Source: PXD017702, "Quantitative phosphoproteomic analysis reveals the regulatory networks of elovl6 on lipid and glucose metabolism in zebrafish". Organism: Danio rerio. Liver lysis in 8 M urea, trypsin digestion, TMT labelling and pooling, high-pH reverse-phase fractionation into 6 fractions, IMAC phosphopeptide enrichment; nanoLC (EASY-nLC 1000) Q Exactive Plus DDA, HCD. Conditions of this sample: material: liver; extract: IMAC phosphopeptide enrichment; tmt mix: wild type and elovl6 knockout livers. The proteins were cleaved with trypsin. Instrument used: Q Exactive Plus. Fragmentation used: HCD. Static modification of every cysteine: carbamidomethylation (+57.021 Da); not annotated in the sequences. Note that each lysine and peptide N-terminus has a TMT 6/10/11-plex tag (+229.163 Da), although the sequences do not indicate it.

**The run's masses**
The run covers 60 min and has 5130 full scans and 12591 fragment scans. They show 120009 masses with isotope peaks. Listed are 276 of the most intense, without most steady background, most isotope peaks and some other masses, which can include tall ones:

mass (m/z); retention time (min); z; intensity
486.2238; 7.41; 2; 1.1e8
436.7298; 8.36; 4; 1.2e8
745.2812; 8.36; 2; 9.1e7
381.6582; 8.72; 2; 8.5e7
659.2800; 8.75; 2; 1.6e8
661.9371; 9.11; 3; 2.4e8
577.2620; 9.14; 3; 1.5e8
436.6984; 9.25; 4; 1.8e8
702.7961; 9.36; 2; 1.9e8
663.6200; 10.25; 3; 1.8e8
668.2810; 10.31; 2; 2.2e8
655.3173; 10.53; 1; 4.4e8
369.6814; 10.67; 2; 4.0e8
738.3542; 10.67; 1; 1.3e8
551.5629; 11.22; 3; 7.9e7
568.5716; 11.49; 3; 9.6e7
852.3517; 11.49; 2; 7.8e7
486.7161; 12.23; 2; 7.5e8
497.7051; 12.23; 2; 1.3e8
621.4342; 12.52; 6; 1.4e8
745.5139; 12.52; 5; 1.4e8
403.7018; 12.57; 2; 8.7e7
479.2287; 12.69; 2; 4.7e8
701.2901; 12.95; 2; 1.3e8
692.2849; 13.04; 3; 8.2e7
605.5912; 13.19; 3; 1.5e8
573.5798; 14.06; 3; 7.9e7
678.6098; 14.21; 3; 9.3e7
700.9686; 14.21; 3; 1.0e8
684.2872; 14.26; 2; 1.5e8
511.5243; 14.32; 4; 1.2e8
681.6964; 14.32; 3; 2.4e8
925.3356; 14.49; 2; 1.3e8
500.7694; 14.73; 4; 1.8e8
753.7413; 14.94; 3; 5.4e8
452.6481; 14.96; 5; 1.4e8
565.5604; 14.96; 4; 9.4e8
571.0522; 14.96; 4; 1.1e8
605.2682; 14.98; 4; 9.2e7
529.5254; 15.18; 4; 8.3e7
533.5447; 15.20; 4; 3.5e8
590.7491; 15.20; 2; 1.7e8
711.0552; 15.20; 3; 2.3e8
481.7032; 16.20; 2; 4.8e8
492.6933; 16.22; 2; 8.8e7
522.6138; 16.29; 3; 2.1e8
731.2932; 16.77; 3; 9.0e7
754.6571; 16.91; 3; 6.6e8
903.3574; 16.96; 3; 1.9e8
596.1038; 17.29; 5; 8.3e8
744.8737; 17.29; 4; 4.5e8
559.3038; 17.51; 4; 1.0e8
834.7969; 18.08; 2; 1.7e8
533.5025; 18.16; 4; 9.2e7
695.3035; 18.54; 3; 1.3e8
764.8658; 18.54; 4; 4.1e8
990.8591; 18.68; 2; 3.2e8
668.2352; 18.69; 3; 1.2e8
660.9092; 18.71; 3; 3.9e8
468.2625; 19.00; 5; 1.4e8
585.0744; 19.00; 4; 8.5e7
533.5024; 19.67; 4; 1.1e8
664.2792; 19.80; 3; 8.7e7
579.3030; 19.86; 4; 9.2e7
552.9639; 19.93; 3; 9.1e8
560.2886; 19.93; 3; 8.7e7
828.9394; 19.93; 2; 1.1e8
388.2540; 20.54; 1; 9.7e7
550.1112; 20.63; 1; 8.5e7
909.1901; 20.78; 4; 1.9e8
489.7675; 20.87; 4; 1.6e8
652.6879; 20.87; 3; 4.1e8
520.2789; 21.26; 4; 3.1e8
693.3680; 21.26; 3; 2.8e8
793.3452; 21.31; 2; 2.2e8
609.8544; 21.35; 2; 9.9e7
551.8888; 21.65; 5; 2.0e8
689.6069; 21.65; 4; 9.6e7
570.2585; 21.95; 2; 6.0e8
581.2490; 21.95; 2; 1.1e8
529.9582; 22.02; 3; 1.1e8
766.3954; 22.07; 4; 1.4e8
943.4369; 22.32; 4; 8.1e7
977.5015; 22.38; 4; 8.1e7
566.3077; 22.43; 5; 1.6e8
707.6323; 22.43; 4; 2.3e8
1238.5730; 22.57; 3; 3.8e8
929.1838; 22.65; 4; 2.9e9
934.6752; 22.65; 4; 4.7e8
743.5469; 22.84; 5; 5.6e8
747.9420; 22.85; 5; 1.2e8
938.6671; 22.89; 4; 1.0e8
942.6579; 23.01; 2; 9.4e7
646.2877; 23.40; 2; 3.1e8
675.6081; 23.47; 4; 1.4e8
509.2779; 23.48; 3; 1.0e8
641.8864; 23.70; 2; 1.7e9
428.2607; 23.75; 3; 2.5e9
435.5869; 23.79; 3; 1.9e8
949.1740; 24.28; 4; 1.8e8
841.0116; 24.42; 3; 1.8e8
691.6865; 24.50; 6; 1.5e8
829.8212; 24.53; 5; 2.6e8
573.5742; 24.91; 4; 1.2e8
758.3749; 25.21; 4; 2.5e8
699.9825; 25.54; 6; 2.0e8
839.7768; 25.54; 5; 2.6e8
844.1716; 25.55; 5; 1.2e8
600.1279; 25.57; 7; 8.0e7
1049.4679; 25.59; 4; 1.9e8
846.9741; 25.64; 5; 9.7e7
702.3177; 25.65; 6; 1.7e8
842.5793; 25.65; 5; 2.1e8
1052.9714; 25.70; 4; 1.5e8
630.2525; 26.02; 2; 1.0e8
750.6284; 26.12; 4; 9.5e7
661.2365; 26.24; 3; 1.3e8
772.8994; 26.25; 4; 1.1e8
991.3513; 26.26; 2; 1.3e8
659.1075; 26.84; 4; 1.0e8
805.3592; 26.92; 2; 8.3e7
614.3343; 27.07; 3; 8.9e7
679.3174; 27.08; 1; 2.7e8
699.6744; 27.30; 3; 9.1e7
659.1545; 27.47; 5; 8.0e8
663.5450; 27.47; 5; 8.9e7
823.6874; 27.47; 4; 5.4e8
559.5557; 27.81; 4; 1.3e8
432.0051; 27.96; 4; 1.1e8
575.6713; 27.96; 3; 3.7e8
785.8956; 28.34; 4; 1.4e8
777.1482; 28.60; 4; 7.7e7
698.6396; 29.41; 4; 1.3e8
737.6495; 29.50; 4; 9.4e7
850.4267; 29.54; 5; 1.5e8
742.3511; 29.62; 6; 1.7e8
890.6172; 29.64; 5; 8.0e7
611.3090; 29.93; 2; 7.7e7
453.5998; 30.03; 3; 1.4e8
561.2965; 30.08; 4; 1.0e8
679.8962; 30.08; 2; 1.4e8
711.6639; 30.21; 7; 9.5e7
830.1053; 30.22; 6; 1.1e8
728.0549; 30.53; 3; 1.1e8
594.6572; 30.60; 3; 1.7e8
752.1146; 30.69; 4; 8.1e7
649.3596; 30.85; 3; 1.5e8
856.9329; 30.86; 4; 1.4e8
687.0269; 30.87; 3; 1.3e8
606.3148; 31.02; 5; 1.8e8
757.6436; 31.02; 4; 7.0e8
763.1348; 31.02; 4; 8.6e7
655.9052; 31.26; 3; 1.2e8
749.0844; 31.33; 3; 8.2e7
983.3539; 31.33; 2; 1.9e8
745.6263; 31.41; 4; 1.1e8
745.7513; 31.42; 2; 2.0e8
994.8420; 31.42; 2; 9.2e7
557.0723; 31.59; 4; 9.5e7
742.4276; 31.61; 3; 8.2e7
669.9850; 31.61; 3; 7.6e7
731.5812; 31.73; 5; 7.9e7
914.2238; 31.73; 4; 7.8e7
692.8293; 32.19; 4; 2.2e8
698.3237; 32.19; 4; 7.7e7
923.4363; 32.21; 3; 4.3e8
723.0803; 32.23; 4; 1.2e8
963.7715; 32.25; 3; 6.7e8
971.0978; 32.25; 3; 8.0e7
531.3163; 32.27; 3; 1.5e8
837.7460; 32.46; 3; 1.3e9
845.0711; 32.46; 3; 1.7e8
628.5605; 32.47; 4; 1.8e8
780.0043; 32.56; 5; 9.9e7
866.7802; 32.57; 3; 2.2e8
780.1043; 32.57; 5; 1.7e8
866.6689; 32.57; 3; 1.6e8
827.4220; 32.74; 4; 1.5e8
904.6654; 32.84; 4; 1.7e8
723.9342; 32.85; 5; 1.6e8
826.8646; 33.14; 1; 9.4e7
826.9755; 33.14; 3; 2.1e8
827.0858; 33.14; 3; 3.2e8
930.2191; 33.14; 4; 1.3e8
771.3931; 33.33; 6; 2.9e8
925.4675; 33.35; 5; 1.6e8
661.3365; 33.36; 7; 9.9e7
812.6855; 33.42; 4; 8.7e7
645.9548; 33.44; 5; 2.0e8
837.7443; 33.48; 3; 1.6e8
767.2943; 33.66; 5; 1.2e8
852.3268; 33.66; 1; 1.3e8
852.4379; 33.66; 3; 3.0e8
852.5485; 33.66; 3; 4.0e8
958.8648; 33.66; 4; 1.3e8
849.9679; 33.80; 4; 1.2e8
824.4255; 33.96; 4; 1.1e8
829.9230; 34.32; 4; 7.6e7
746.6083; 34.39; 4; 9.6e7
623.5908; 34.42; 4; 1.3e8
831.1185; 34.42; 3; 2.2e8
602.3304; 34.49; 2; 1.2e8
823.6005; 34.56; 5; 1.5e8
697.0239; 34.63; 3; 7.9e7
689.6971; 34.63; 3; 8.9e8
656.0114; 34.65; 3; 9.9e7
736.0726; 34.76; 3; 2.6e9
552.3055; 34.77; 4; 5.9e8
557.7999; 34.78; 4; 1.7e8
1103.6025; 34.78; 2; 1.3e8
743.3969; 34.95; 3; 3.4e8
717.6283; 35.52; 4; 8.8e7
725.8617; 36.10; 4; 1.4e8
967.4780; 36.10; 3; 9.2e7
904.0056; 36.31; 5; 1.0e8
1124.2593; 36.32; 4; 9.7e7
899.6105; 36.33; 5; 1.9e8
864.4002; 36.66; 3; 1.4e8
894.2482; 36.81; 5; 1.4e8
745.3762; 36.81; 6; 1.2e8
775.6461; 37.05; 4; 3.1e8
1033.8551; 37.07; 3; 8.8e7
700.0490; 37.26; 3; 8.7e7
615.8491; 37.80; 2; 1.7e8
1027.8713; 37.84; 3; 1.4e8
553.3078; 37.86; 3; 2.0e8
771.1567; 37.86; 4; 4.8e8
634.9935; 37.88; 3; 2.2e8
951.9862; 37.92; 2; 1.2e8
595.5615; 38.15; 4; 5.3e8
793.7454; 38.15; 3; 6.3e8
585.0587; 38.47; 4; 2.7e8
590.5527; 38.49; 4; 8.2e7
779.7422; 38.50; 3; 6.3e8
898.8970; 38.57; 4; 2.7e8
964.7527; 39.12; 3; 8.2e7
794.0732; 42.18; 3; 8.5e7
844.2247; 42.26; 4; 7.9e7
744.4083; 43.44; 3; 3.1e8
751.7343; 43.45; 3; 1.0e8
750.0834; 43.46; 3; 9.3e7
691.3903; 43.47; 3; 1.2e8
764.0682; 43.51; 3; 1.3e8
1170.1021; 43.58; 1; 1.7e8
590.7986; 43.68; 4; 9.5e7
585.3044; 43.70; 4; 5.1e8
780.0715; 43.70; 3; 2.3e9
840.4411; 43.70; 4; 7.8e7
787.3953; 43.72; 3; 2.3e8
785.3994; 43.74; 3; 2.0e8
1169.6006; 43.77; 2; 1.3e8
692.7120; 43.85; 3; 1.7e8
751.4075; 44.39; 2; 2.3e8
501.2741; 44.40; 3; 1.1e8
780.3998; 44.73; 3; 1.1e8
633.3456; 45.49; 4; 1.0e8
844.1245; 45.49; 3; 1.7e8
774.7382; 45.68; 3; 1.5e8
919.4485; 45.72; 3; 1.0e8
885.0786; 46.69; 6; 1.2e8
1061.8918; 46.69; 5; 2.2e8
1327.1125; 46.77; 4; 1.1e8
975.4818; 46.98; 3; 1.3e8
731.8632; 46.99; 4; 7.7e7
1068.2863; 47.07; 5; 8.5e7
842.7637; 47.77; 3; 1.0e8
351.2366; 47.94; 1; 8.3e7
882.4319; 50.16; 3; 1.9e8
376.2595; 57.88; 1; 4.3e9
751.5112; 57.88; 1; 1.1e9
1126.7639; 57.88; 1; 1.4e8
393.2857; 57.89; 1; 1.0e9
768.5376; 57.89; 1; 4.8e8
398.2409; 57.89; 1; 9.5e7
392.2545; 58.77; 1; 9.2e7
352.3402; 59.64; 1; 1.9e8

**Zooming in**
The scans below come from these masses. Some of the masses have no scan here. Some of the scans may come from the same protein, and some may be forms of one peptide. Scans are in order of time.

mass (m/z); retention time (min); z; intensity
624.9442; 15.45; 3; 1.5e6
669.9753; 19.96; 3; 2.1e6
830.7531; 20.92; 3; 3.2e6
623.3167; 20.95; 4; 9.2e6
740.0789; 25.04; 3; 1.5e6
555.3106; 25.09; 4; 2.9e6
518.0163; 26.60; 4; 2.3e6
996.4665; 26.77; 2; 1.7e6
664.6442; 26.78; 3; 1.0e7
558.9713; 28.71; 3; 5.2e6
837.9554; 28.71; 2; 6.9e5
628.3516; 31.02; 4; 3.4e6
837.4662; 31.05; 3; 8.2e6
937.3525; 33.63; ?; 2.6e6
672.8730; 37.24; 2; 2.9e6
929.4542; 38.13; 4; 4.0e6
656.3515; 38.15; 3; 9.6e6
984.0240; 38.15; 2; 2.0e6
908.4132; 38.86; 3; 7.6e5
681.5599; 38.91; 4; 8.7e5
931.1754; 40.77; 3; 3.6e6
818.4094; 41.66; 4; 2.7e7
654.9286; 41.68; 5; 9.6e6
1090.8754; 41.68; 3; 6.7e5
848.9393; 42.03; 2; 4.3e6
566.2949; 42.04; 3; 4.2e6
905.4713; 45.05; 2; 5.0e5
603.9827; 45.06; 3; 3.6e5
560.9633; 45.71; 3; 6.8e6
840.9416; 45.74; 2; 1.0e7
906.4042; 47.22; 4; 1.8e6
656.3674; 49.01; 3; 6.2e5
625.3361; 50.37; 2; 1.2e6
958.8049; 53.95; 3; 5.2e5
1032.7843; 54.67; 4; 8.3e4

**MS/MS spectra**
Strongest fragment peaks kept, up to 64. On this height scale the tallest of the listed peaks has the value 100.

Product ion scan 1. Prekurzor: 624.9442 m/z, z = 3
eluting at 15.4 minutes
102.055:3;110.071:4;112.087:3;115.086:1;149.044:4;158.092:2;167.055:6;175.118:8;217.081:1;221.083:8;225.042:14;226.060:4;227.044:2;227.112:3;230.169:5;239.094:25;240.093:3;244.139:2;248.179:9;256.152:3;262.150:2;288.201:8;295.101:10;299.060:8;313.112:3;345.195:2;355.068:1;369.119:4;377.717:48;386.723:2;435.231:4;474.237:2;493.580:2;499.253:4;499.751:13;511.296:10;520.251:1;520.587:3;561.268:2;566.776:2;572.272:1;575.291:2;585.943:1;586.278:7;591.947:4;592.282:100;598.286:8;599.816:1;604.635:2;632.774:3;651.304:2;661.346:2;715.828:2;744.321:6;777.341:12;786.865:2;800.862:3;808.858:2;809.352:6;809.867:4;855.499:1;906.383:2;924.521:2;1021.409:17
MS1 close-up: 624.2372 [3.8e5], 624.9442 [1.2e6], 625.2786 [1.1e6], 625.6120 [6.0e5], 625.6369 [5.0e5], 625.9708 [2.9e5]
Matched peaks:
175.118 y1+ +R
288.201 y2+ +L
345.195 b1+ +D
474.237 b2+ +E
561.268 b3+ +S
777.341 b5+ +TD
906.383 b6+ +E
1021.409 b7+ +D
632.774 b9++ +SR
158.092 y1-NH3+
511.296 y5-H3PO4+
256.152 y5-H3PO4++
377.717 y7-H3PO4++
435.231 y8-H3PO4++
499.751 y9-H3PO4++
651.304 y12-H3PO4++
715.828 y13-H3PO4++
744.321 b12-H3PO4++
800.862 b13-H3PO4++
592.282 prec-H3PO4+++
217.081 int. ES
244.139 int. SR
102.055 E immonium
112.087 R-NH3 immonium
230.169 whole tag
Matches:
#1 DESTDEDSRPGS(+79.97)LR, confident

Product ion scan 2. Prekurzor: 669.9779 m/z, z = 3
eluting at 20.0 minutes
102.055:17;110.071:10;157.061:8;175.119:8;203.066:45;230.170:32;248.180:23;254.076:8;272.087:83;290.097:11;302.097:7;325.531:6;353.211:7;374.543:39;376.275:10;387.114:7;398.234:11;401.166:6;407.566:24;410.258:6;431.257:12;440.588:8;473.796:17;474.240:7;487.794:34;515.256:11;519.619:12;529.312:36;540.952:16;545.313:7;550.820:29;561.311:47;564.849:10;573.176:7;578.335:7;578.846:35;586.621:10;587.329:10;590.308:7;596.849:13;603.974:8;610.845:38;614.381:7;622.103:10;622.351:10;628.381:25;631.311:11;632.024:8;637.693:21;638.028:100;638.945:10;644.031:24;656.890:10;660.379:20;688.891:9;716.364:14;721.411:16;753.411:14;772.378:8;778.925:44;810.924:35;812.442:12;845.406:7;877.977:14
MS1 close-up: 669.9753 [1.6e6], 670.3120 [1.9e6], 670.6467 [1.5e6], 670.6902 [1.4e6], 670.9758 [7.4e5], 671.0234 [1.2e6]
Matched peaks:
487.794 b4++
561.311 b5++ +M(+15.99)
610.845 b6++ +V
660.379 b7++ +V
688.891 b8++ +G
753.411 b9++ +E
810.924 b10++ +D
203.066 y2-H3PO4+
290.097 y3-H3PO4+
410.258 b3-H2O++
302.097 int. GED
401.166 int. VGED
102.055 E immonium
110.071 H immonium
230.170 whole tag
Matches:
#1 KYSHM(+15.99)VVGEDSS(+79.97)D, probable

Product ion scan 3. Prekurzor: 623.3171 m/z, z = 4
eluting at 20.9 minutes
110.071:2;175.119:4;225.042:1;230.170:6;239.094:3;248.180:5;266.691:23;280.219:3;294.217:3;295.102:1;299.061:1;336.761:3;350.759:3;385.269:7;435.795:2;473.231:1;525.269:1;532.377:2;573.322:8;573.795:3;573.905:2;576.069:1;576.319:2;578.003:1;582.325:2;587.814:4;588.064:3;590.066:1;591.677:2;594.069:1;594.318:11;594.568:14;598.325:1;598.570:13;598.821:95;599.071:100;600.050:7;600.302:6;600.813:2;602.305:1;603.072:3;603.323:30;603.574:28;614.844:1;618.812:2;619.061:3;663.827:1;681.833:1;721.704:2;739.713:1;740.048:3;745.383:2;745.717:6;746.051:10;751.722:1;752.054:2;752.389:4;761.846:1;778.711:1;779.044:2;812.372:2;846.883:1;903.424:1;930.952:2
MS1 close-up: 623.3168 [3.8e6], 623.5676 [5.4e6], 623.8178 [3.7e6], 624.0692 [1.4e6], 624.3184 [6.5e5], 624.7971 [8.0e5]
Matched peaks:
175.119 y1+ +R
532.377 y2+ +K
266.691 y2++
525.269 y7++
573.795 y8++ +P
681.833 y10++ +DT
761.846 y11++ +C
812.372 y12++ +T
294.217 b1++ +K
350.759 b2++ +L
846.883 y13-H3PO4++
903.424 y14-H3PO4++
385.269 b3-H3PO4++
435.795 b4-H3PO4++
573.322 b6-H3PO4++
663.827 b7-H2O++
930.952 b13-H3PO4++
598.821 prec-H3PO4++++
618.812 prec-H2O++++
619.061 prec-NH3++++
230.170 whole tag
599.071 prec-H3PO4++++ isotope
Matches:
#1 KLS(+79.97)TCDTPGQGCDKR, confident

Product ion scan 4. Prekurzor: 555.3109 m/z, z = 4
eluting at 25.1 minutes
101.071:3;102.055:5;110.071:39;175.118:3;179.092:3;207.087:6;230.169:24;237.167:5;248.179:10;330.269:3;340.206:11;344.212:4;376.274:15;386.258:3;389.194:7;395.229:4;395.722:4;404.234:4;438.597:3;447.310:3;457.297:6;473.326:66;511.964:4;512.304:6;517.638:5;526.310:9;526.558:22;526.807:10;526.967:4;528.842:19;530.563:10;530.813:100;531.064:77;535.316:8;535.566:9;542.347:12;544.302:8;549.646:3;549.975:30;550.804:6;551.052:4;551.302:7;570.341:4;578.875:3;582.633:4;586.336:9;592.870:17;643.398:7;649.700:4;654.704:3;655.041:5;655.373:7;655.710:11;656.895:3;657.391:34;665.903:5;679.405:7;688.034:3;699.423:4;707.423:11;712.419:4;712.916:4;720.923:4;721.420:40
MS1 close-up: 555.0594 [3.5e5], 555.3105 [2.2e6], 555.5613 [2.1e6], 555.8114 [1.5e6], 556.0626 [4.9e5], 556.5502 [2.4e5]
Matched peaks:
376.274 y1+ +K
473.326 y2+ +P
237.167 y2++
389.194 y4++ +HS(+79.97)
344.212 b1+ +N
457.297 b2+ +L
586.336 b3+ +E
699.423 b4+ +L
528.842 b5++ +K
592.870 b6++ +Q
657.391 b7++ +E
721.420 b8++ +Q
526.967 b9+++ +H
582.633 b10+++ +S(+79.97)
542.347 y3-H3PO4+
679.405 y4-H3PO4+
340.206 y4-H3PO4++
404.234 y5-H3PO4++
712.419 b8-H2O++
530.813 prec-H3PO4++++
550.804 prec-H2O++++
551.052 prec-NH3++++
101.071 Q immonium
102.055 E immonium
110.071 H immonium
230.169 whole tag
531.064 prec-H3PO4++++ isotope
551.302 prec-NH3++++ isotope
712.916 b8-H2O++ isotope
Matches:
#1 NLELKQEQHS(+79.97)PK, confident

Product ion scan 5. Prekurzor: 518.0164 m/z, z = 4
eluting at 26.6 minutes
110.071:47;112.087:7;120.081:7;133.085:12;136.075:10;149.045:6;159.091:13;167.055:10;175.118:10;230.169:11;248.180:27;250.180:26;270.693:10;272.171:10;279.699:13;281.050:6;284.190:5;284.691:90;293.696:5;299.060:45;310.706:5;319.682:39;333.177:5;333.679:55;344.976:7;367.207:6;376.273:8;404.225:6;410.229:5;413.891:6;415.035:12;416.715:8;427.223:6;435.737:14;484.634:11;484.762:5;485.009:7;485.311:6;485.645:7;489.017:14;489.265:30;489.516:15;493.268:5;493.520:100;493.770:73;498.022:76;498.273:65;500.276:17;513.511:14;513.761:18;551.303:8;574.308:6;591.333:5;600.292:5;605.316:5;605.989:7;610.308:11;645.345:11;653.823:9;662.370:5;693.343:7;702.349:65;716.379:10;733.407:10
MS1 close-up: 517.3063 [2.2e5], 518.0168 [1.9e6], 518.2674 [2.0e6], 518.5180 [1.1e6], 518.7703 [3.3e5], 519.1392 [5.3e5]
Matched peaks:
175.118 y1+ +R
272.171 y2+ +P
591.333 y4+ +YR
662.370 y5+ +A
733.407 y6+ +A
367.207 y6++
435.737 y7++ +H
610.308 y9++ +WY
653.823 y10++ +S
702.349 y11++ +P
250.180 b2++ +LR
333.679 b3++ +S(+79.97)
600.292 b7++
574.308 y4-NH3+
645.345 y5-NH3+
716.379 y6-NH3+
427.223 y7-NH3++
693.343 y11-H2O++
284.691 b3-H3PO4++
416.715 b5-H2O++
551.303 b7-H3PO4++
493.520 prec-H3PO4++++
513.511 prec-H2O++++
513.761 prec-NH3++++
110.071 H immonium
112.087 R-NH3 immonium
136.075 Y immonium
159.091 W immonium
230.169 whole tag
493.770 prec-H3PO4++++ isotope
Matches:
#1 LRS(+79.97)PSWYHAAYRPR, confident

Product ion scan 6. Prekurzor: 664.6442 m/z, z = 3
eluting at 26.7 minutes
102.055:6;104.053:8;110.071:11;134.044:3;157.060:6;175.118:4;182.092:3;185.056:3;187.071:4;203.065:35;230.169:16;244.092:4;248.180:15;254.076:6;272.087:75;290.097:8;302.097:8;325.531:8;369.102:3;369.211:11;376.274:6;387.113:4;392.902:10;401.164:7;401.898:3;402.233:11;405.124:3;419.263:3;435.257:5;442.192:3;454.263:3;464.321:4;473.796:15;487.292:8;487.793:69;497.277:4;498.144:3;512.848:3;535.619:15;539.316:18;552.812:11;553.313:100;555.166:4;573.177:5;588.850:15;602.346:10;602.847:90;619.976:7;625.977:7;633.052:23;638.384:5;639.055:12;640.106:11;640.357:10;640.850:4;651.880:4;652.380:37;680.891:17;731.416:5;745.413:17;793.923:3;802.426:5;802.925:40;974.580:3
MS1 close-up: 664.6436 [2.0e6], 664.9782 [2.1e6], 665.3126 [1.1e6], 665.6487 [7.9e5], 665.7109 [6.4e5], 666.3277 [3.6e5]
Against scan 2, this peptide measures about 16.00 Da lighter. Recurring here: that scan's b4++. Shifted by that mass, divided by the ion's charge: scan 2's b5++ to 553.313, b6++ to 602.847, b7++ to 652.380, b8++ to 680.891, b9++ to 745.413.
Matched peaks:
134.044 y1+ +D
419.263 b3++ +KYS
974.580 b4+ +H
487.793 b4++
553.313 b5++ +M
602.847 b6++ +V
652.380 b7++ +V
680.891 b8++ +G
745.413 b9++ +E
802.925 b10++ +D
203.065 y2-H3PO4+
290.097 y3-H3PO4+
405.124 y4-H3PO4+
793.923 b10-H2O++
187.071 int. GE
302.097 int. GED
401.164 int. VGED
102.055 E immonium
104.053 M immonium
110.071 H immonium
230.169 whole tag
Matches:
#1 KYSHMVVGEDSS(+79.97)D, probable

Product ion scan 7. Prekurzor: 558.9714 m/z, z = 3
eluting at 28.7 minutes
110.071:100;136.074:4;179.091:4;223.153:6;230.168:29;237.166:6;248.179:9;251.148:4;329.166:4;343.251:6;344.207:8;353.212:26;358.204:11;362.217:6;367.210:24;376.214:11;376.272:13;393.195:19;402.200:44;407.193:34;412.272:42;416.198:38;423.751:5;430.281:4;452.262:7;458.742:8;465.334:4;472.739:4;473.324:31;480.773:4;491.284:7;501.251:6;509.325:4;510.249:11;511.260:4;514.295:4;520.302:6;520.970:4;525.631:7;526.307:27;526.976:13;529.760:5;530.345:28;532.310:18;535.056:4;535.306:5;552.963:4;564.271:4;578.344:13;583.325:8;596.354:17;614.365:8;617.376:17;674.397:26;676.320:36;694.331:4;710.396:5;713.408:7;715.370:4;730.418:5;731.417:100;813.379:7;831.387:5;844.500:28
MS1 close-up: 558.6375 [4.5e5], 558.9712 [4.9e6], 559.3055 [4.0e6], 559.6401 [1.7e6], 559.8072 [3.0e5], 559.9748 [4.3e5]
Matched peaks:
376.272 y1+ +K
473.324 y2+ +P
237.166 y2++
530.345 y3+ +G
617.376 y4+ +S
674.397 y5+ +G
731.417 y6+ +G
844.500 y7+ +L
491.284 y8++ +H
583.325 y10++ +PS
343.251 b1+ +L
510.249 b2+ +S(+79.97)
694.331 b4+ +PS
831.387 b5+ +H
416.198 b5++
472.739 b6++ +L
501.251 b7++ +G
529.760 b8++ +G
713.408 y6-H2O+
412.272 b2-H3PO4+
509.325 b3-H3PO4+
596.354 b4-H3PO4+
676.320 b4-H2O+
813.379 b5-H2O+
367.210 b5-H3PO4++
407.193 b5-H2O++
423.751 b6-H3PO4++
452.262 b7-H3PO4++
480.773 b8-H3PO4++
564.271 b9-H2O++
526.307 prec-H3PO4+++
552.963 prec-H2O+++
223.153 int. HL-CO
251.148 int. HL
110.071 H immonium
230.168 whole tag
Matches:
#1 LS(+79.97)PSHLGGSGPK, confident

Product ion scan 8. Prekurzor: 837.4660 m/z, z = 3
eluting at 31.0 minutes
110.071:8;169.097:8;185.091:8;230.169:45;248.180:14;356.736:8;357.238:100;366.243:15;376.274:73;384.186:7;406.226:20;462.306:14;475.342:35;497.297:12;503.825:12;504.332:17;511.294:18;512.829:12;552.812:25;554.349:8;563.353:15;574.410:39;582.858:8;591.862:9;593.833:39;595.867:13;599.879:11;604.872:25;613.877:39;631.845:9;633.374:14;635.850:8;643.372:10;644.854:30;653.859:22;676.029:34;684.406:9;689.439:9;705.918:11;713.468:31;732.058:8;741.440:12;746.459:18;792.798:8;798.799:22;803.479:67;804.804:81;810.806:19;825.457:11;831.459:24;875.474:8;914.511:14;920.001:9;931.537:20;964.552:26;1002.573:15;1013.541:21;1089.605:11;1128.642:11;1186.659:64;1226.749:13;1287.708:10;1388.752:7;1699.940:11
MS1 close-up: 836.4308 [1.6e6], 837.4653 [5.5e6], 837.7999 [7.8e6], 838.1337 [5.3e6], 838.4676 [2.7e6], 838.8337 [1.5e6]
Matched peaks:
376.274 y1+ +K
475.342 y2+ +V
574.410 y3+ +V
689.439 y4+ +D
746.459 y5+ +G
803.479 y6+ +G
931.537 y7+ +Q
1002.573 y8+ +A
1089.605 y9+ +S
1186.659 y10+ +P
593.833 y10++
1287.708 y11+ +T
1388.752 y12+ +T
1699.940 y15+ +PLT
406.226 b3++ +GKS(+79.97)
511.294 b5++ +PL
914.511 y7-NH3+
713.468 b3-H3PO4+
357.238 b3-H3PO4++
462.306 b5-H3PO4++
512.829 b6-H3PO4++
552.812 b6-H2O++
563.353 b7-H3PO4++
1226.749 b8-H3PO4+
613.877 b8-H3PO4++
653.859 b8-H2O++
705.918 b10-H3PO4++
741.440 b11-H3PO4++
920.001 b15-H3PO4++
804.804 prec-H3PO4+++
831.459 prec-H2O+++
185.091 int. PS
384.186 int. PSAQ
230.169 whole tag
Matches:
#1 GKS(+79.97)PLTTTPSAQGGDVVK, confident

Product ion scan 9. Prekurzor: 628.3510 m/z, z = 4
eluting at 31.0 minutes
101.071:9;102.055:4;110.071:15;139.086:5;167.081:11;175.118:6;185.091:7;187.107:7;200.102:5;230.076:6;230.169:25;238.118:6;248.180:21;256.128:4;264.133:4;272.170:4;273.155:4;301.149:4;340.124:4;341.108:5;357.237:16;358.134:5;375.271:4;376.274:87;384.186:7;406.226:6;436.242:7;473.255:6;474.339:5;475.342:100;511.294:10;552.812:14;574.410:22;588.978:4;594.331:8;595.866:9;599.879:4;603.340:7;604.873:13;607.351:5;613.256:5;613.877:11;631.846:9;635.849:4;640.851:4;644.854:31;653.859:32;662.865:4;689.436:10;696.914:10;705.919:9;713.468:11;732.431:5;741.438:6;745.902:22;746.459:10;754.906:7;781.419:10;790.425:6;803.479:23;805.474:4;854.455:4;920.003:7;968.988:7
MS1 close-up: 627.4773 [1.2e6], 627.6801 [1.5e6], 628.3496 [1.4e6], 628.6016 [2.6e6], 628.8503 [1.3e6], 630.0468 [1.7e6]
Same neutral mass as scan 8, in a different charge state and at about the same time. Shared peaks include that scan's b3++, b5++, y1+, y2+, y3+, y4+, y5+ and y6+.
Matched peaks:
376.274 y1+ +K
475.342 y2+ +V
574.410 y3+ +V
689.436 y4+ +D
746.459 y5+ +G
803.479 y6+ +G
406.226 b3++ +GKS(+79.97)
511.294 b5++ +PL
662.865 b8++ +TTT
754.906 b10++ +PS
790.425 b11++ +A
854.455 b12++ +Q
968.988 b15++ +GGD
635.849 y11-NH3++
713.468 b3-H3PO4+
357.237 b3-H3PO4++
552.812 b6-H2O++
603.340 b7-H2O++
613.877 b8-H3PO4++
653.859 b8-H2O++
705.919 b10-H3PO4++
745.902 b10-H2O++
741.438 b11-H3PO4++
781.419 b11-H2O++
920.003 b15-H3PO4++
167.081 int. PS-H2O
185.091 int. PS
200.102 int. AQ
230.076 int. GGD
238.118 int. PSA-H2O
256.128 int. PSA
358.134 int. QGGD
384.186 int. PSAQ
101.071 Q immonium
230.169 whole tag
Matches:
#1 GKS(+79.97)PLTTTPSAQGGDVVK, confident

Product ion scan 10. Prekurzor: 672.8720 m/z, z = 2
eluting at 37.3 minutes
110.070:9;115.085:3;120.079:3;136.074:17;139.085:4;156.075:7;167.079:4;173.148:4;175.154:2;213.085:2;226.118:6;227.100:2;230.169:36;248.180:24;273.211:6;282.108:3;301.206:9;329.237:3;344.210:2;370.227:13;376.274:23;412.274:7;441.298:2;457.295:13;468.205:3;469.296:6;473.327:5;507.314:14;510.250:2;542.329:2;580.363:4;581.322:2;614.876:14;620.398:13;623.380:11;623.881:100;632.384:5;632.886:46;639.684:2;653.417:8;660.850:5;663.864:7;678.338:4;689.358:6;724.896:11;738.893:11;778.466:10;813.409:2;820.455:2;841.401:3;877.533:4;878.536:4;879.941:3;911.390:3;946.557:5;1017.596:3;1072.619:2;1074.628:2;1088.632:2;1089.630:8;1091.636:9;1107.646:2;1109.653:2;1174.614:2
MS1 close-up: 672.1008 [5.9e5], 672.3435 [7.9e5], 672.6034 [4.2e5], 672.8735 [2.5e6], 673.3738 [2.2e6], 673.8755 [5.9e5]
Matched peaks:
376.274 y1+ +K
507.314 y2+ +M
620.398 y3+ +L
778.466 y5+ +GT
877.533 y6+ +V
301.206 b1+ +A
468.205 b2+ +S(+79.97)
946.557 y7-H3PO4+
370.227 b2-H3PO4+
469.296 b3-H3PO4+
273.211 a1+
623.881 prec-H3PO4++
663.864 prec-H2O++
230.169 whole tag
878.536 y6+ isotope
Matches:
#1 AS(+79.97)VGTLMK, confident

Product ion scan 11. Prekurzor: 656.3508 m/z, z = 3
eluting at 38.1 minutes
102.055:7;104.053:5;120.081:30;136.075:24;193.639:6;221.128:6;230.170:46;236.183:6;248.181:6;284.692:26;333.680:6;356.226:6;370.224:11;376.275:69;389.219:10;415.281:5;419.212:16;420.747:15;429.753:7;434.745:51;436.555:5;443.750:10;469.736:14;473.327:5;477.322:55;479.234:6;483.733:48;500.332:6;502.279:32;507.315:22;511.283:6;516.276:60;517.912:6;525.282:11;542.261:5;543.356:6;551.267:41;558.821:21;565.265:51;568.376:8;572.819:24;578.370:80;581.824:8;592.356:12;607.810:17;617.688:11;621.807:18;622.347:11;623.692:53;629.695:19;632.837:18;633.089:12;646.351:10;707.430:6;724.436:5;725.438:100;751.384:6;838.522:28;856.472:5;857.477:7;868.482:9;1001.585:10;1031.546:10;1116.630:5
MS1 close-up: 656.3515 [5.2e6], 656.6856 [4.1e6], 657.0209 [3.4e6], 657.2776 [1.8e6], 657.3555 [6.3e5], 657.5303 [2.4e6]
Matched peaks:
376.275 y1+ +K
477.322 y2+ +T
578.370 y3+ +T
725.438 y4+ +F
838.522 y5+ +I
1001.585 y6+ +Y
193.639 b1++ +R
333.680 b3++ +LS(+79.97)
419.212 b5++ +GN
483.733 b6++ +E
565.265 b7++ +Y
621.807 b8++ +I
707.430 y4-H2O+
568.376 b3-H3PO4+
284.692 b3-H3PO4++
370.224 b5-H3PO4++
868.482 b6-H3PO4+
434.745 b6-H3PO4++
1031.546 b7-H3PO4+
516.276 b7-H3PO4++
572.819 b8-H3PO4++
646.351 b9-H3PO4++
623.692 prec-H3PO4+++
102.055 E immonium
120.081 F immonium
136.075 Y immonium
230.170 whole tag
Matches:
#1 RLS(+79.97)GNEYIFTTK, confident

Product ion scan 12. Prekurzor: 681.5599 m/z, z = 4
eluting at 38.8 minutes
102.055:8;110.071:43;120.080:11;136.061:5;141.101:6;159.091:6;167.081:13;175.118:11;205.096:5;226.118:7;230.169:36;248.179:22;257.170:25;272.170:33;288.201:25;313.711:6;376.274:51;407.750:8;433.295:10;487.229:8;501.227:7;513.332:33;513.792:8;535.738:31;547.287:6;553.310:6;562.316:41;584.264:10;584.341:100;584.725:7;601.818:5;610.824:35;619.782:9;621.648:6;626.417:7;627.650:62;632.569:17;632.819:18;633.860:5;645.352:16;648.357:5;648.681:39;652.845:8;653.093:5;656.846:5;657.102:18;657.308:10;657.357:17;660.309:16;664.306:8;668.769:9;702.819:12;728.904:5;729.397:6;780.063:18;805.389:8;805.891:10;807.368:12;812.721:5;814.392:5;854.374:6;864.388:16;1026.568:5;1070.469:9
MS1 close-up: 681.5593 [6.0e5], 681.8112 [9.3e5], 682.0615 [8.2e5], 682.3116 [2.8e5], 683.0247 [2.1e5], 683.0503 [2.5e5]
Matched peaks:
376.274 y1+ +K
513.332 y2+ +H
257.170 y2++
626.417 y3+ +L
313.711 y3++
407.750 y5++ +ST
272.170 y5+++
1026.568 y7+ +PD
513.792 y7++
562.316 y8++ +P
547.287 b2+ +WM
807.368 b4+ +ME
864.388 b5+ +G
501.227 b6++ +H
584.725 b7++ +S(+79.97)
668.769 b9++ +PA
553.310 y8-H2O++
645.352 y10-H3PO4++
729.397 y12-H3PO4++
1070.469 b7-H3PO4+
535.738 b7-H3PO4++
584.264 b8-H3PO4++
619.782 b9-H3PO4++
102.055 E immonium
110.071 H immonium
159.091 W immonium
230.169 whole tag
Matches:
#1 WMMEGHS(+79.97)PAPS(+79.97)PPDSTLHK, confident

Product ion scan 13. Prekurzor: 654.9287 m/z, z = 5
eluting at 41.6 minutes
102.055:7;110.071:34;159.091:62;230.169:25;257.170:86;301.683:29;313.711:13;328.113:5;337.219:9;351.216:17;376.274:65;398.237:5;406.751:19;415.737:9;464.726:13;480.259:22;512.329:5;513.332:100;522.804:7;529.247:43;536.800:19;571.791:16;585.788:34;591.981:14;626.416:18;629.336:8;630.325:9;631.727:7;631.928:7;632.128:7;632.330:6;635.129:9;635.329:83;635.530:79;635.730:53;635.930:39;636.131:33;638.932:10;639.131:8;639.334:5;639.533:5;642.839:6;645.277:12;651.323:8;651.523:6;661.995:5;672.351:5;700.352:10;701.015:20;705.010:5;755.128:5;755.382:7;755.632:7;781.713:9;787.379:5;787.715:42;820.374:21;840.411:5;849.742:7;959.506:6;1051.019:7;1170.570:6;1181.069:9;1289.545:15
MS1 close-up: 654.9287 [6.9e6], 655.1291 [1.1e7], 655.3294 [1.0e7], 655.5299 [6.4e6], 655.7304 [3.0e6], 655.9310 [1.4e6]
Matched peaks:
376.274 y1+ +K
513.332 y2+ +H
257.170 y2++
626.416 y3+ +L
313.711 y3++
406.751 y4++ +W
591.981 y10+++
630.325 y11+++ +D
1051.019 y13++ +PD
701.015 y13+++
464.726 b5++
529.247 b6++ +E
1170.570 b7+ +I
585.788 b7++
661.995 b12+++
705.010 b13+++ +E
820.374 b16+++ +CAD
398.237 y4-NH3++
301.683 b3-H3PO4++
351.216 b4-H3PO4++
415.737 b5-H3PO4++
959.506 b6-H3PO4+
480.259 b6-H3PO4++
536.800 b7-H3PO4++
642.839 b9-H3PO4++
700.352 b10-H3PO4++
1181.069 b16-H3PO4++
635.329 prec-H3PO4^5
651.323 prec-H2O^5
651.523 prec-NH3^5
328.113 int. PDD
102.055 E immonium
110.071 H immonium
159.091 W immonium
230.169 whole tag
635.530 prec-H3PO4^5 isotope
635.730 prec-H3PO4^5 2nd isotope
635.930 prec-H3PO4^5 3rd isotope
Matches:
#1 RFS(+79.97)VEEIPDDEKECADWLHK, confident

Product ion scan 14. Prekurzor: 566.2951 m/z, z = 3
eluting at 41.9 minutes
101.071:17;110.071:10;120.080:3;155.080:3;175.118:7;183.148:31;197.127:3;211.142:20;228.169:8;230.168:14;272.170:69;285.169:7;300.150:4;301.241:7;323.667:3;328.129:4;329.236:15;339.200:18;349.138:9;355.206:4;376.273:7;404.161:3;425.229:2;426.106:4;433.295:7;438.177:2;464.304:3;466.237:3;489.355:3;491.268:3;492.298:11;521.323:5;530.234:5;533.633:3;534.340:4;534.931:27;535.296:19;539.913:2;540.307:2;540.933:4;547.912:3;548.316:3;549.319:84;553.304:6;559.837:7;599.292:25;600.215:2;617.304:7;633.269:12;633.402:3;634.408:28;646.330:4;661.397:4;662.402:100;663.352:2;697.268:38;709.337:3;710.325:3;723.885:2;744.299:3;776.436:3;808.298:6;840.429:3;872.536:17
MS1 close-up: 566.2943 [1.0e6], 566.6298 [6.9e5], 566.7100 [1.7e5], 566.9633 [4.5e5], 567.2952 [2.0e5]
Matched peaks:
175.118 y1+ +R
272.170 y2+ +P
600.215 y4+ +M(+15.99)T(+79.97)
697.268 y5+ +P
349.138 y5++
329.236 b1+ +V
492.298 b2+ +Y
549.319 b3+ +G
662.402 b4+ +I
872.536 b6+ +PL
355.206 y3-H3PO4+
599.292 y5-H3PO4+
633.269 y5-CH4SO+
300.150 y5-H3PO4++
808.298 y6-NH3+
404.161 y6-H2O++
840.429 y7-H3PO4+
301.241 a1+
464.304 a2+
521.323 a3+
634.408 a4+
533.633 prec-H3PO4+++
183.148 int. IP-CO
211.142 int. IP
339.200 int. PLQ
426.106 int. PM(+15.99)T(+79.97)
101.071 Q immonium
230.168 whole tag
Matches:
#1 VYGIPLQPM(+15.99)T(+79.97)PR, confident

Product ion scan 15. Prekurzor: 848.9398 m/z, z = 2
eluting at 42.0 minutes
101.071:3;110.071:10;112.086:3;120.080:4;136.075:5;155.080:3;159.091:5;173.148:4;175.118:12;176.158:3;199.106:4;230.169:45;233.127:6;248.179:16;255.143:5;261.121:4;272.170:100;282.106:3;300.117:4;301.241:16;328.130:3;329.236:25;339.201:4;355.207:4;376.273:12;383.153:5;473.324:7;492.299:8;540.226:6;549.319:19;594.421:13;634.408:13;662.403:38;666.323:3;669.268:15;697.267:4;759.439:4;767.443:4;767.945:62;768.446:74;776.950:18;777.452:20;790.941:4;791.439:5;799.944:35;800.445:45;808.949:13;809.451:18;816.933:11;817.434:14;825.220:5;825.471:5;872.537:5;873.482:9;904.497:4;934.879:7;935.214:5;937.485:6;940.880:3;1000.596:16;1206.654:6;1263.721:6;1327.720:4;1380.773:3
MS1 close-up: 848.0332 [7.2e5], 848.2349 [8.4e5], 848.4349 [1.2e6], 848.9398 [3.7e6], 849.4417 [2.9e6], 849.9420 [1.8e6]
The same neutral mass as scan 14, in a different charge state and at about the same time. Recurring here: that scan's b1+, b2+, b3+, b4+, b6+, y1+, y2+ and y5+.
Matched peaks:
175.118 y1+ +R
272.170 y2+ +P
697.267 y5+ +PM(+15.99)T(+79.97)
329.236 b1+ +V
492.299 b2+ +Y
549.319 b3+ +G
662.403 b4+ +I
872.537 b6+ +PL
1000.596 b7+ +Q
255.143 y2-NH3+
355.207 y3-H3PO4+
937.485 y8-H3PO4+
1327.720 b10-H3PO4+
301.241 a1+
634.408 a4+
799.944 prec-H3PO4++
816.933 prec-CH4SO++
339.201 int. PLQ
101.071 Q immonium
112.086 R-NH3 immonium
136.075 Y immonium
230.169 whole tag
800.445 prec-H3PO4++ isotope
817.434 prec-CH4SO++ isotope
Matches:
#1 VYGIPLQPM(+15.99)T(+79.97)PR, confident

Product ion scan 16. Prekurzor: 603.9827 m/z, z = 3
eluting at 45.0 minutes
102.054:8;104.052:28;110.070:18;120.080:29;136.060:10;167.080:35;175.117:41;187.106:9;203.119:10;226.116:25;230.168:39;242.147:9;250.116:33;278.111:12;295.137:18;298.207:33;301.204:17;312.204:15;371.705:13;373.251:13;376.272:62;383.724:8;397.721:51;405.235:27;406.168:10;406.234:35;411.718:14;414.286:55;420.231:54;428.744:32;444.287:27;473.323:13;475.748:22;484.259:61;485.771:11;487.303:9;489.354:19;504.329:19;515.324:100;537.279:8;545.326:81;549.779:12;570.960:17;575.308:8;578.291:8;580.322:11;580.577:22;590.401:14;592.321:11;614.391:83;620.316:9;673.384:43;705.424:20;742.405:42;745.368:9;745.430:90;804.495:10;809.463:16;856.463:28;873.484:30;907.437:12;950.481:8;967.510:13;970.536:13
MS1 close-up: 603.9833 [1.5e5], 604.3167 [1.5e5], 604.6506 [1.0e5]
Matched peaks:
175.117 y1+ +R
373.251 y3+ +VV
444.287 y4+ +A
515.324 y5+ +A
614.391 y6+ +V
745.430 y7+ +M
873.484 y8+ +Q
970.536 y9+ +P
485.771 y9++
301.204 b1+ +A
414.286 b2+ +L
545.326 b3+ +M
673.384 b4+ +Q
856.463 y8-NH3+
742.405 b5-H3PO4+
967.510 b7-H3PO4+
226.116 int. PQ
242.147 int. VAA
104.052 M immonium
230.168 whole tag
Matches:
#1 ALMQS(+79.97)PQMVAAVVR, confident

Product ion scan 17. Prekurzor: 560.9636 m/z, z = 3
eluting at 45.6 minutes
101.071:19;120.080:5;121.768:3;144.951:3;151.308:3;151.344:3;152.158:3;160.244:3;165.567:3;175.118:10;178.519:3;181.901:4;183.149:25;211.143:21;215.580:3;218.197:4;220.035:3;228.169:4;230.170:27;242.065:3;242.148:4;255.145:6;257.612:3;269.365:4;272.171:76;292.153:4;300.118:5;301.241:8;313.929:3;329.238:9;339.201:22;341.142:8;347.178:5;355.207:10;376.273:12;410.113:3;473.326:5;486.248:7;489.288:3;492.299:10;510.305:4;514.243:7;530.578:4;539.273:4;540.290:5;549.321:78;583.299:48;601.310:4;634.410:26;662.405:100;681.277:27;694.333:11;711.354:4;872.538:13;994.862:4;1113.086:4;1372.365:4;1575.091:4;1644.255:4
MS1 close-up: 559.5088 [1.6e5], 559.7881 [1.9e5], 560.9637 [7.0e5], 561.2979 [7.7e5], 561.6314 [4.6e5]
Compared with scan 14, the neutral mass is about 15.99 Da lighter. Recurring here: scan 14's b1+, b2+, b3+, b4+, b6+, y1+ and y2+. Shifted by that mass, divided by the ion's charge: scan 14's y5+ to 681.277, y5++ to 341.142.
Matched peaks:
175.118 y1+ +R
272.171 y2+ +P
681.277 y5+ +PMT(+79.97)
341.142 y5++
329.238 b1+ +V
492.299 b2+ +Y
549.321 b3+ +G
662.405 b4+ +I
872.538 b6+ +PL
255.145 y2-NH3+
355.207 y3-H3PO4+
486.248 y4-H3PO4+
583.299 y5-H3PO4+
292.153 y5-H3PO4++
711.354 y6-H3PO4+
301.241 a1+
634.410 a4+
183.149 int. IP-CO
211.143 int. IP
242.148 int. LQ
339.201 int. PLQ
410.113 int. PMT(+79.97)
101.071 Q immonium
230.170 whole tag
Matches:
#1 VYGIPLQPMT(+79.97)PR, confident

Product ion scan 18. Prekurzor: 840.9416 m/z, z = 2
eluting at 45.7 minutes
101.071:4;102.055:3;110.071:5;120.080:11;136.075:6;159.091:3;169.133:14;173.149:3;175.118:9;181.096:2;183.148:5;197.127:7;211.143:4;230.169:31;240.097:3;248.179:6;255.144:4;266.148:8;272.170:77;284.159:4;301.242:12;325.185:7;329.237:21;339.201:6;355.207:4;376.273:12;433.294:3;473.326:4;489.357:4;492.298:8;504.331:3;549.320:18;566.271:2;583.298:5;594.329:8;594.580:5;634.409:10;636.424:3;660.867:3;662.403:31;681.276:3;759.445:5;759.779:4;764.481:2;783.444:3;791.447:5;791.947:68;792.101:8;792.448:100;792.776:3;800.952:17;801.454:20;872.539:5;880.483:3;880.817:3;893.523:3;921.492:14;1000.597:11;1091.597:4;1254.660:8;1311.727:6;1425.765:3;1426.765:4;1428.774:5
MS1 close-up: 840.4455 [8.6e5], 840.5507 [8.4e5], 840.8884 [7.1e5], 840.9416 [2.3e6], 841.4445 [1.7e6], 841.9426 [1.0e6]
Same neutral mass as scan 17, in a different charge state and at about the same time. The peaks in common include that scan's b1+, b2+, b3+, b4+, b6+, y1+, y2+ and y5+.
Matched peaks:
175.118 y1+ +R
272.170 y2+ +P
681.276 y5+ +PMT(+79.97)
329.237 b1+ +V
492.298 b2+ +Y
549.320 b3+ +G
662.403 b4+ +I
872.539 b6+ +PL
1000.597 b7+ +Q
255.144 y2-NH3+
355.207 y3-H3PO4+
583.298 y5-H3PO4+
921.492 y8-H3PO4+
1091.597 y10-H3PO4+
1254.660 y11-H3PO4+
1311.727 b10-H3PO4+
301.242 a1+
634.409 a4+
791.947 prec-H3PO4++
183.148 int. IP-CO
211.143 int. IP
339.201 int. PLQ
101.071 Q immonium
136.075 Y immonium
230.169 whole tag
792.448 prec-H3PO4++ isotope
Matches:
#1 VYGIPLQPMT(+79.97)PR, confident

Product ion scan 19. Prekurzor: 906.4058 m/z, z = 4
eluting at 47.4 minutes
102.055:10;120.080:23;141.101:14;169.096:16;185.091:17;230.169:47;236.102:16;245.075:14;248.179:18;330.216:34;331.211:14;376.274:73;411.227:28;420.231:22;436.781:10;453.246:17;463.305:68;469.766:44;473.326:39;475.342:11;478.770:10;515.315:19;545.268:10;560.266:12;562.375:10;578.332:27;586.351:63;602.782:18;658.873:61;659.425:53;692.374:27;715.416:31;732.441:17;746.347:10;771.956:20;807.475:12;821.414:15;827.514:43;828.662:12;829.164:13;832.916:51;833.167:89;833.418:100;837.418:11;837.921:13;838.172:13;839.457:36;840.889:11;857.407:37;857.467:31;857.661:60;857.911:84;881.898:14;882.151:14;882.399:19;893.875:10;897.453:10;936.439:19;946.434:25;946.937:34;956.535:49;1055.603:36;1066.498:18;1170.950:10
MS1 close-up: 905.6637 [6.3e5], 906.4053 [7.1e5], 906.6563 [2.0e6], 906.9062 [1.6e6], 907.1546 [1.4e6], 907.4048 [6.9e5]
Matched peaks:
331.211 y3++ +EKR
453.246 y5++ +ED
436.781 b4++
658.873 b8++
715.416 b9++ +I
771.956 b10++ +L
807.475 b11++ +A
545.268 y7-H3PO4++
602.782 y8-H3PO4++
881.898 prec-H3PO4++++
102.055 E immonium
230.169 whole tag
882.151 prec-H3PO4++++ isotope
882.399 prec-H3PO4++++ 2nd isotope
Matches:
#1 VKGESIEDILAET(+79.97)DS(+79.97)DDS(+79.97)DEDEKR, likely

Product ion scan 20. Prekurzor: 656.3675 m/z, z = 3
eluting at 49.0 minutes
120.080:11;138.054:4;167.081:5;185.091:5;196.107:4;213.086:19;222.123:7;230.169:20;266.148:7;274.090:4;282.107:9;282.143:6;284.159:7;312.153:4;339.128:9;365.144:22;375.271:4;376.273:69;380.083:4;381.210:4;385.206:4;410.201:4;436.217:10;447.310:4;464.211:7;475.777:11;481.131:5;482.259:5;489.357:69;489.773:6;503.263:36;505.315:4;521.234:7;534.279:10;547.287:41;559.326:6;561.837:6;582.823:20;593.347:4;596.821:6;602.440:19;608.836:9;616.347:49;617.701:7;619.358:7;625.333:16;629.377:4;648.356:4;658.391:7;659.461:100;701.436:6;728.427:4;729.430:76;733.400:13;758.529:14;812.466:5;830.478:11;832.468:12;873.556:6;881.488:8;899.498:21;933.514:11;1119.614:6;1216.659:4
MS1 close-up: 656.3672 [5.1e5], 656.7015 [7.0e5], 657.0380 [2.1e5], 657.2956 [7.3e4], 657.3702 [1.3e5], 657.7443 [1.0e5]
Matched peaks:
376.273 y1+ +K
489.357 y2+ +L
602.440 y3+ +L
659.461 y4+ +G
758.529 y5+ +V
873.556 y6+ +D
503.263 b3+ +ASD
616.347 b4+ +I
729.430 b5+ +L
830.478 b6+ +T
812.466 b6-H2O+
899.498 b7-H3PO4+
701.436 a5+
185.091 int. PD-CO
213.086 int. PD
312.153 int. PDV
380.083 int. S(+79.97)PD
385.206 int. DVGL
481.131 int. TS(+79.97)PD
482.259 int. PDVGL
230.169 whole tag
Matches:
#1 ASDILTS(+79.97)PDVGLLK, confident

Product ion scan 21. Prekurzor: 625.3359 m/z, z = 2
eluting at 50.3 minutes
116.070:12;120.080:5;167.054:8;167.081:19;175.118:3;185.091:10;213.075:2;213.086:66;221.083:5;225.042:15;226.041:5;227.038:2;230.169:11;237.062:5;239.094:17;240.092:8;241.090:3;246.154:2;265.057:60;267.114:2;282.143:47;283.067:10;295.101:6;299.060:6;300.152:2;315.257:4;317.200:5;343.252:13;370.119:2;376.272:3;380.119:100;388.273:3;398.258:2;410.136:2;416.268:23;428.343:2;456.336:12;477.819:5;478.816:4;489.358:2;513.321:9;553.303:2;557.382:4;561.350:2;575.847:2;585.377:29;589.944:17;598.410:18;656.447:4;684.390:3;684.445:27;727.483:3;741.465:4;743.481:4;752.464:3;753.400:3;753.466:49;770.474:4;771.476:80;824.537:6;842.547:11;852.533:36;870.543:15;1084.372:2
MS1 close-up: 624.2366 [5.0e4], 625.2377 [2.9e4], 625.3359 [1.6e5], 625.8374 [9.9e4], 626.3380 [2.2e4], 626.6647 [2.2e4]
Matched peaks:
116.070 y1+ +P
283.067 y2+ +S(+79.97)
380.119 y3+ +P
343.252 b1+ +L
456.336 b2+ +L
585.377 b3+ +E
684.445 b4+ +V
771.476 b5+ +S
870.543 b6+ +V
185.091 y2-H3PO4+
265.057 y2-H2O+
282.143 y3-H3PO4+
753.466 b5-H2O+
852.533 b6-H2O+
315.257 a1+
428.343 a2+
557.382 a3+
656.447 a4+
743.481 a5+
842.547 a6+
230.169 whole tag
Matches:
#1 LLEVSVPS(+79.97)P, confident

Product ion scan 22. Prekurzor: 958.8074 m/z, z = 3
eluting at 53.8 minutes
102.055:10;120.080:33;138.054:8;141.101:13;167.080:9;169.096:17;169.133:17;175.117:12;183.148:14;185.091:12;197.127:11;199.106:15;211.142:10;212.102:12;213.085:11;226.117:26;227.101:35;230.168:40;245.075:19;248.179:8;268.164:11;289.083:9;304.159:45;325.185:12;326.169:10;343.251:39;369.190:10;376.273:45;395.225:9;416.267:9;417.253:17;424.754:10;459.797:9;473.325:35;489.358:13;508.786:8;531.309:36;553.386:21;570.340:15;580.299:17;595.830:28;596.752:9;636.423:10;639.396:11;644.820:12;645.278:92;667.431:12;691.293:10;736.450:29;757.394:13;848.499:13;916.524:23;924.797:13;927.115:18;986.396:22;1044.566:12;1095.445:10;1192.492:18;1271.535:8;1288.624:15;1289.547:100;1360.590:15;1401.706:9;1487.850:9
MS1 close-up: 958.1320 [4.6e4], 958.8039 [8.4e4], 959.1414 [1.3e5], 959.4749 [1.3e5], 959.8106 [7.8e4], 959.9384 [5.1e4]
Matched peaks:
175.117 y1+ +R
304.159 y2+ +E
691.293 y6+
1095.445 y10+
1192.492 y11+ +P
596.752 y11++
1289.547 y12+ +P
645.278 y12++
1360.590 y13+ +A
343.251 b1+ +L
553.386 b3+ +PI
667.431 b4+ +N
1044.566 b7+ +S(+79.97)PL
1288.624 b9+ +DE
1401.706 b10+ +L
1271.535 y12-H2O+
736.450 b5-H3PO4+
1487.850 b12-H3PO4+
325.185 int. PIN
326.169 int. PLD
102.055 E immonium
230.168 whole tag
Matches:
#1 LPINS(+79.97)PLDELLAPPSTSEGQSDER, confident

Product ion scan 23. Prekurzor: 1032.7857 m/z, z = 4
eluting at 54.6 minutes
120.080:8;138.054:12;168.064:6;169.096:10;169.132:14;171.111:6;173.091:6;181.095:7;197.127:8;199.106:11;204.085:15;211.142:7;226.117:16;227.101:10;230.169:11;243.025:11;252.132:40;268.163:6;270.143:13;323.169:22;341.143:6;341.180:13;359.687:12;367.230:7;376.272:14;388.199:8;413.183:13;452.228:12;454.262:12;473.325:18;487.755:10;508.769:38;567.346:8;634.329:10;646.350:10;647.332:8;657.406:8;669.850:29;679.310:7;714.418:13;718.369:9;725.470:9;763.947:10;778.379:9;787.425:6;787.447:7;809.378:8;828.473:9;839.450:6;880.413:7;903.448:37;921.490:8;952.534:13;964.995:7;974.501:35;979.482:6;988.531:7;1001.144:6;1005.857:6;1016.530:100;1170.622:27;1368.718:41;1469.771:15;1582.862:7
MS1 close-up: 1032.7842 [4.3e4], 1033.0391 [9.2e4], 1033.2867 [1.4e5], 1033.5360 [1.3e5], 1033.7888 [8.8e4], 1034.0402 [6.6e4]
Matched peaks:
679.310 y6+
778.379 y7+ +V
974.501 y9+ +PV
487.755 y9++
1170.622 y11+ +PV
1368.718 y13+ +PT
1469.771 y14+ +T
647.332 b4+
718.369 b5+ +A
903.448 b7+ +GQ
1016.530 b8+ +I
839.450 b7-CH4SO+
952.534 b8-CH4SO+
988.531 a8+
230.169 whole tag
Matches:
#1 AM(+15.99)QAAGQIPAT(+79.97)ALLPTMTPEGLAVTPTPVPVVGSQMTR, possible
#2 AM(+15.99)QAAGQIPATALLPTMTPEGLAVT(+79.97)PTPVPVVGSQMTR, unlikely
#3 AM(+15.99)QAAGQIPATALLPTMT(+79.97)PEGLAVTPTPVPVVGSQMTR, unlikely

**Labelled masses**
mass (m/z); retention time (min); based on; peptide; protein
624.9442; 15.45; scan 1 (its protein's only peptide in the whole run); DESTDEDSRPGS(+79.97)LR; irs4b (rests on one peptide)
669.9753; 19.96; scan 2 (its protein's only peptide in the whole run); KYSHM(+15.99)VVGEDSS(+79.97)D; agpat9l (rests on one peptide)
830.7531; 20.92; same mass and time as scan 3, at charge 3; KLS(+79.97)TCDTPGQGCDKR; ncoa3
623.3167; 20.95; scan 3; KLS(+79.97)TCDTPGQGCDKR; ncoa3
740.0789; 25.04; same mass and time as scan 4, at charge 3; NLELKQEQHS(+79.97)PK; ncoa3
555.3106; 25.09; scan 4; NLELKQEQHS(+79.97)PK; ncoa3
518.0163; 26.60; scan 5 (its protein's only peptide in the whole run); LRS(+79.97)PSWYHAAYRPR; Uncharacterized protein (A0AC58GCM8) (rests on one peptide)
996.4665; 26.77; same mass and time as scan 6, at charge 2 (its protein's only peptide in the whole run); KYSHMVVGEDSS(+79.97)D; agpat9l (rests on one peptide)
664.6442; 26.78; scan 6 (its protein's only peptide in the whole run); KYSHMVVGEDSS(+79.97)D; agpat9l (rests on one peptide)
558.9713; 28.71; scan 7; LS(+79.97)PSHLGGSGPK; tnrc6ba
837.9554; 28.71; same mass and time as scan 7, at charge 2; LS(+79.97)PSHLGGSGPK; tnrc6ba
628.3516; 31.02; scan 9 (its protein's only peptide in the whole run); GKS(+79.97)PLTTTPSAQGGDVVK; ep400 (rests on one peptide)
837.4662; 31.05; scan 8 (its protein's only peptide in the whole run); GKS(+79.97)PLTTTPSAQGGDVVK; ep400 (rests on one peptide)
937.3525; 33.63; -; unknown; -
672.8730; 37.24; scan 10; AS(+79.97)VGTLMK; myo1b
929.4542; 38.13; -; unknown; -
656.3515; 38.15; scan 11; RLS(+79.97)GNEYIFTTK; pde8a
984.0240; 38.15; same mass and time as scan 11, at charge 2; RLS(+79.97)GNEYIFTTK; pde8a
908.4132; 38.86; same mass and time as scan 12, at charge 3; WMMEGHS(+79.97)PAPS(+79.97)PPDSTLHK; tnrc6ba
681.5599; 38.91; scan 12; WMMEGHS(+79.97)PAPS(+79.97)PPDSTLHK; tnrc6ba
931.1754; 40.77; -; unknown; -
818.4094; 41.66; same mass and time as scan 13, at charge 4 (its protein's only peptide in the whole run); RFS(+79.97)VEEIPDDEKECADWLHK; agpat3 (rests on one peptide)
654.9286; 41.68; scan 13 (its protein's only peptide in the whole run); RFS(+79.97)VEEIPDDEKECADWLHK; agpat3 (rests on one peptide)
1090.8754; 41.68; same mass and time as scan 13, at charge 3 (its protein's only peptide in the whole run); RFS(+79.97)VEEIPDDEKECADWLHK; agpat3 (rests on one peptide)
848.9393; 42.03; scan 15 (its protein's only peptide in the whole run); VYGIPLQPM(+15.99)T(+79.97)PR; cdk10 (rests on one peptide)
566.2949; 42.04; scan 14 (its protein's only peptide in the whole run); VYGIPLQPM(+15.99)T(+79.97)PR; cdk10 (rests on one peptide)
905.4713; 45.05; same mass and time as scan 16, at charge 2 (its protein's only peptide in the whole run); ALMQS(+79.97)PQMVAAVVR; jupa (rests on one peptide)
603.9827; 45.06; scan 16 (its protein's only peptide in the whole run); ALMQS(+79.97)PQMVAAVVR; jupa (rests on one peptide)
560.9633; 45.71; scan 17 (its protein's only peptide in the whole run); VYGIPLQPMT(+79.97)PR; cdk10 (rests on one peptide)
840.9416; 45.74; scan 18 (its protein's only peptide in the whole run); VYGIPLQPMT(+79.97)PR; cdk10 (rests on one peptide)
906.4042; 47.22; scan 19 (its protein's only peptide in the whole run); VKGESIEDILAET(+79.97)DS(+79.97)DDS(+79.97)DEDEKR (uncertain); rrp12, if the peptide is right (rests on one peptide)
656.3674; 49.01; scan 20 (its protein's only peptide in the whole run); ASDILTS(+79.97)PDVGLLK; jun (rests on one peptide)
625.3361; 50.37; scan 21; LLEVSVPS(+79.97)P; myo1b
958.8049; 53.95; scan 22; LPINS(+79.97)PLDELLAPPSTSEGQSDER; ncoa3
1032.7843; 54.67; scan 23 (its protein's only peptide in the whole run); AM(+15.99)QAAGQIPAT(+79.97)ALLPTMTPEGLAVTPTPVPVVGSQMTR (site uncertain); a variant or close relative of u2af2b (rests on one peptide)

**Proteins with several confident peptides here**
- Scans 3, 4 and 22: 3 peptides of Nuclear receptor coactivator 3 (ncoa3, A0A8M9QDK0). These scans cover residues 19-33, 791-802 and 1077-1100 of its 1504 residues.
- Scans 7 and 12: 2 peptides of Trinucleotide repeat-containing gene 6B protein (tnrc6ba, A0AB32U183). These scans cover residues 1428-1439 and 1502-1520 of its 1984 residues.
- Scans 10 and 21: 2 peptides of Unconventional myosin-Ib (myo1b, A0A8M1RIU5). These scans cover residues 573-580 and 1157-1165 of its 1165 residues.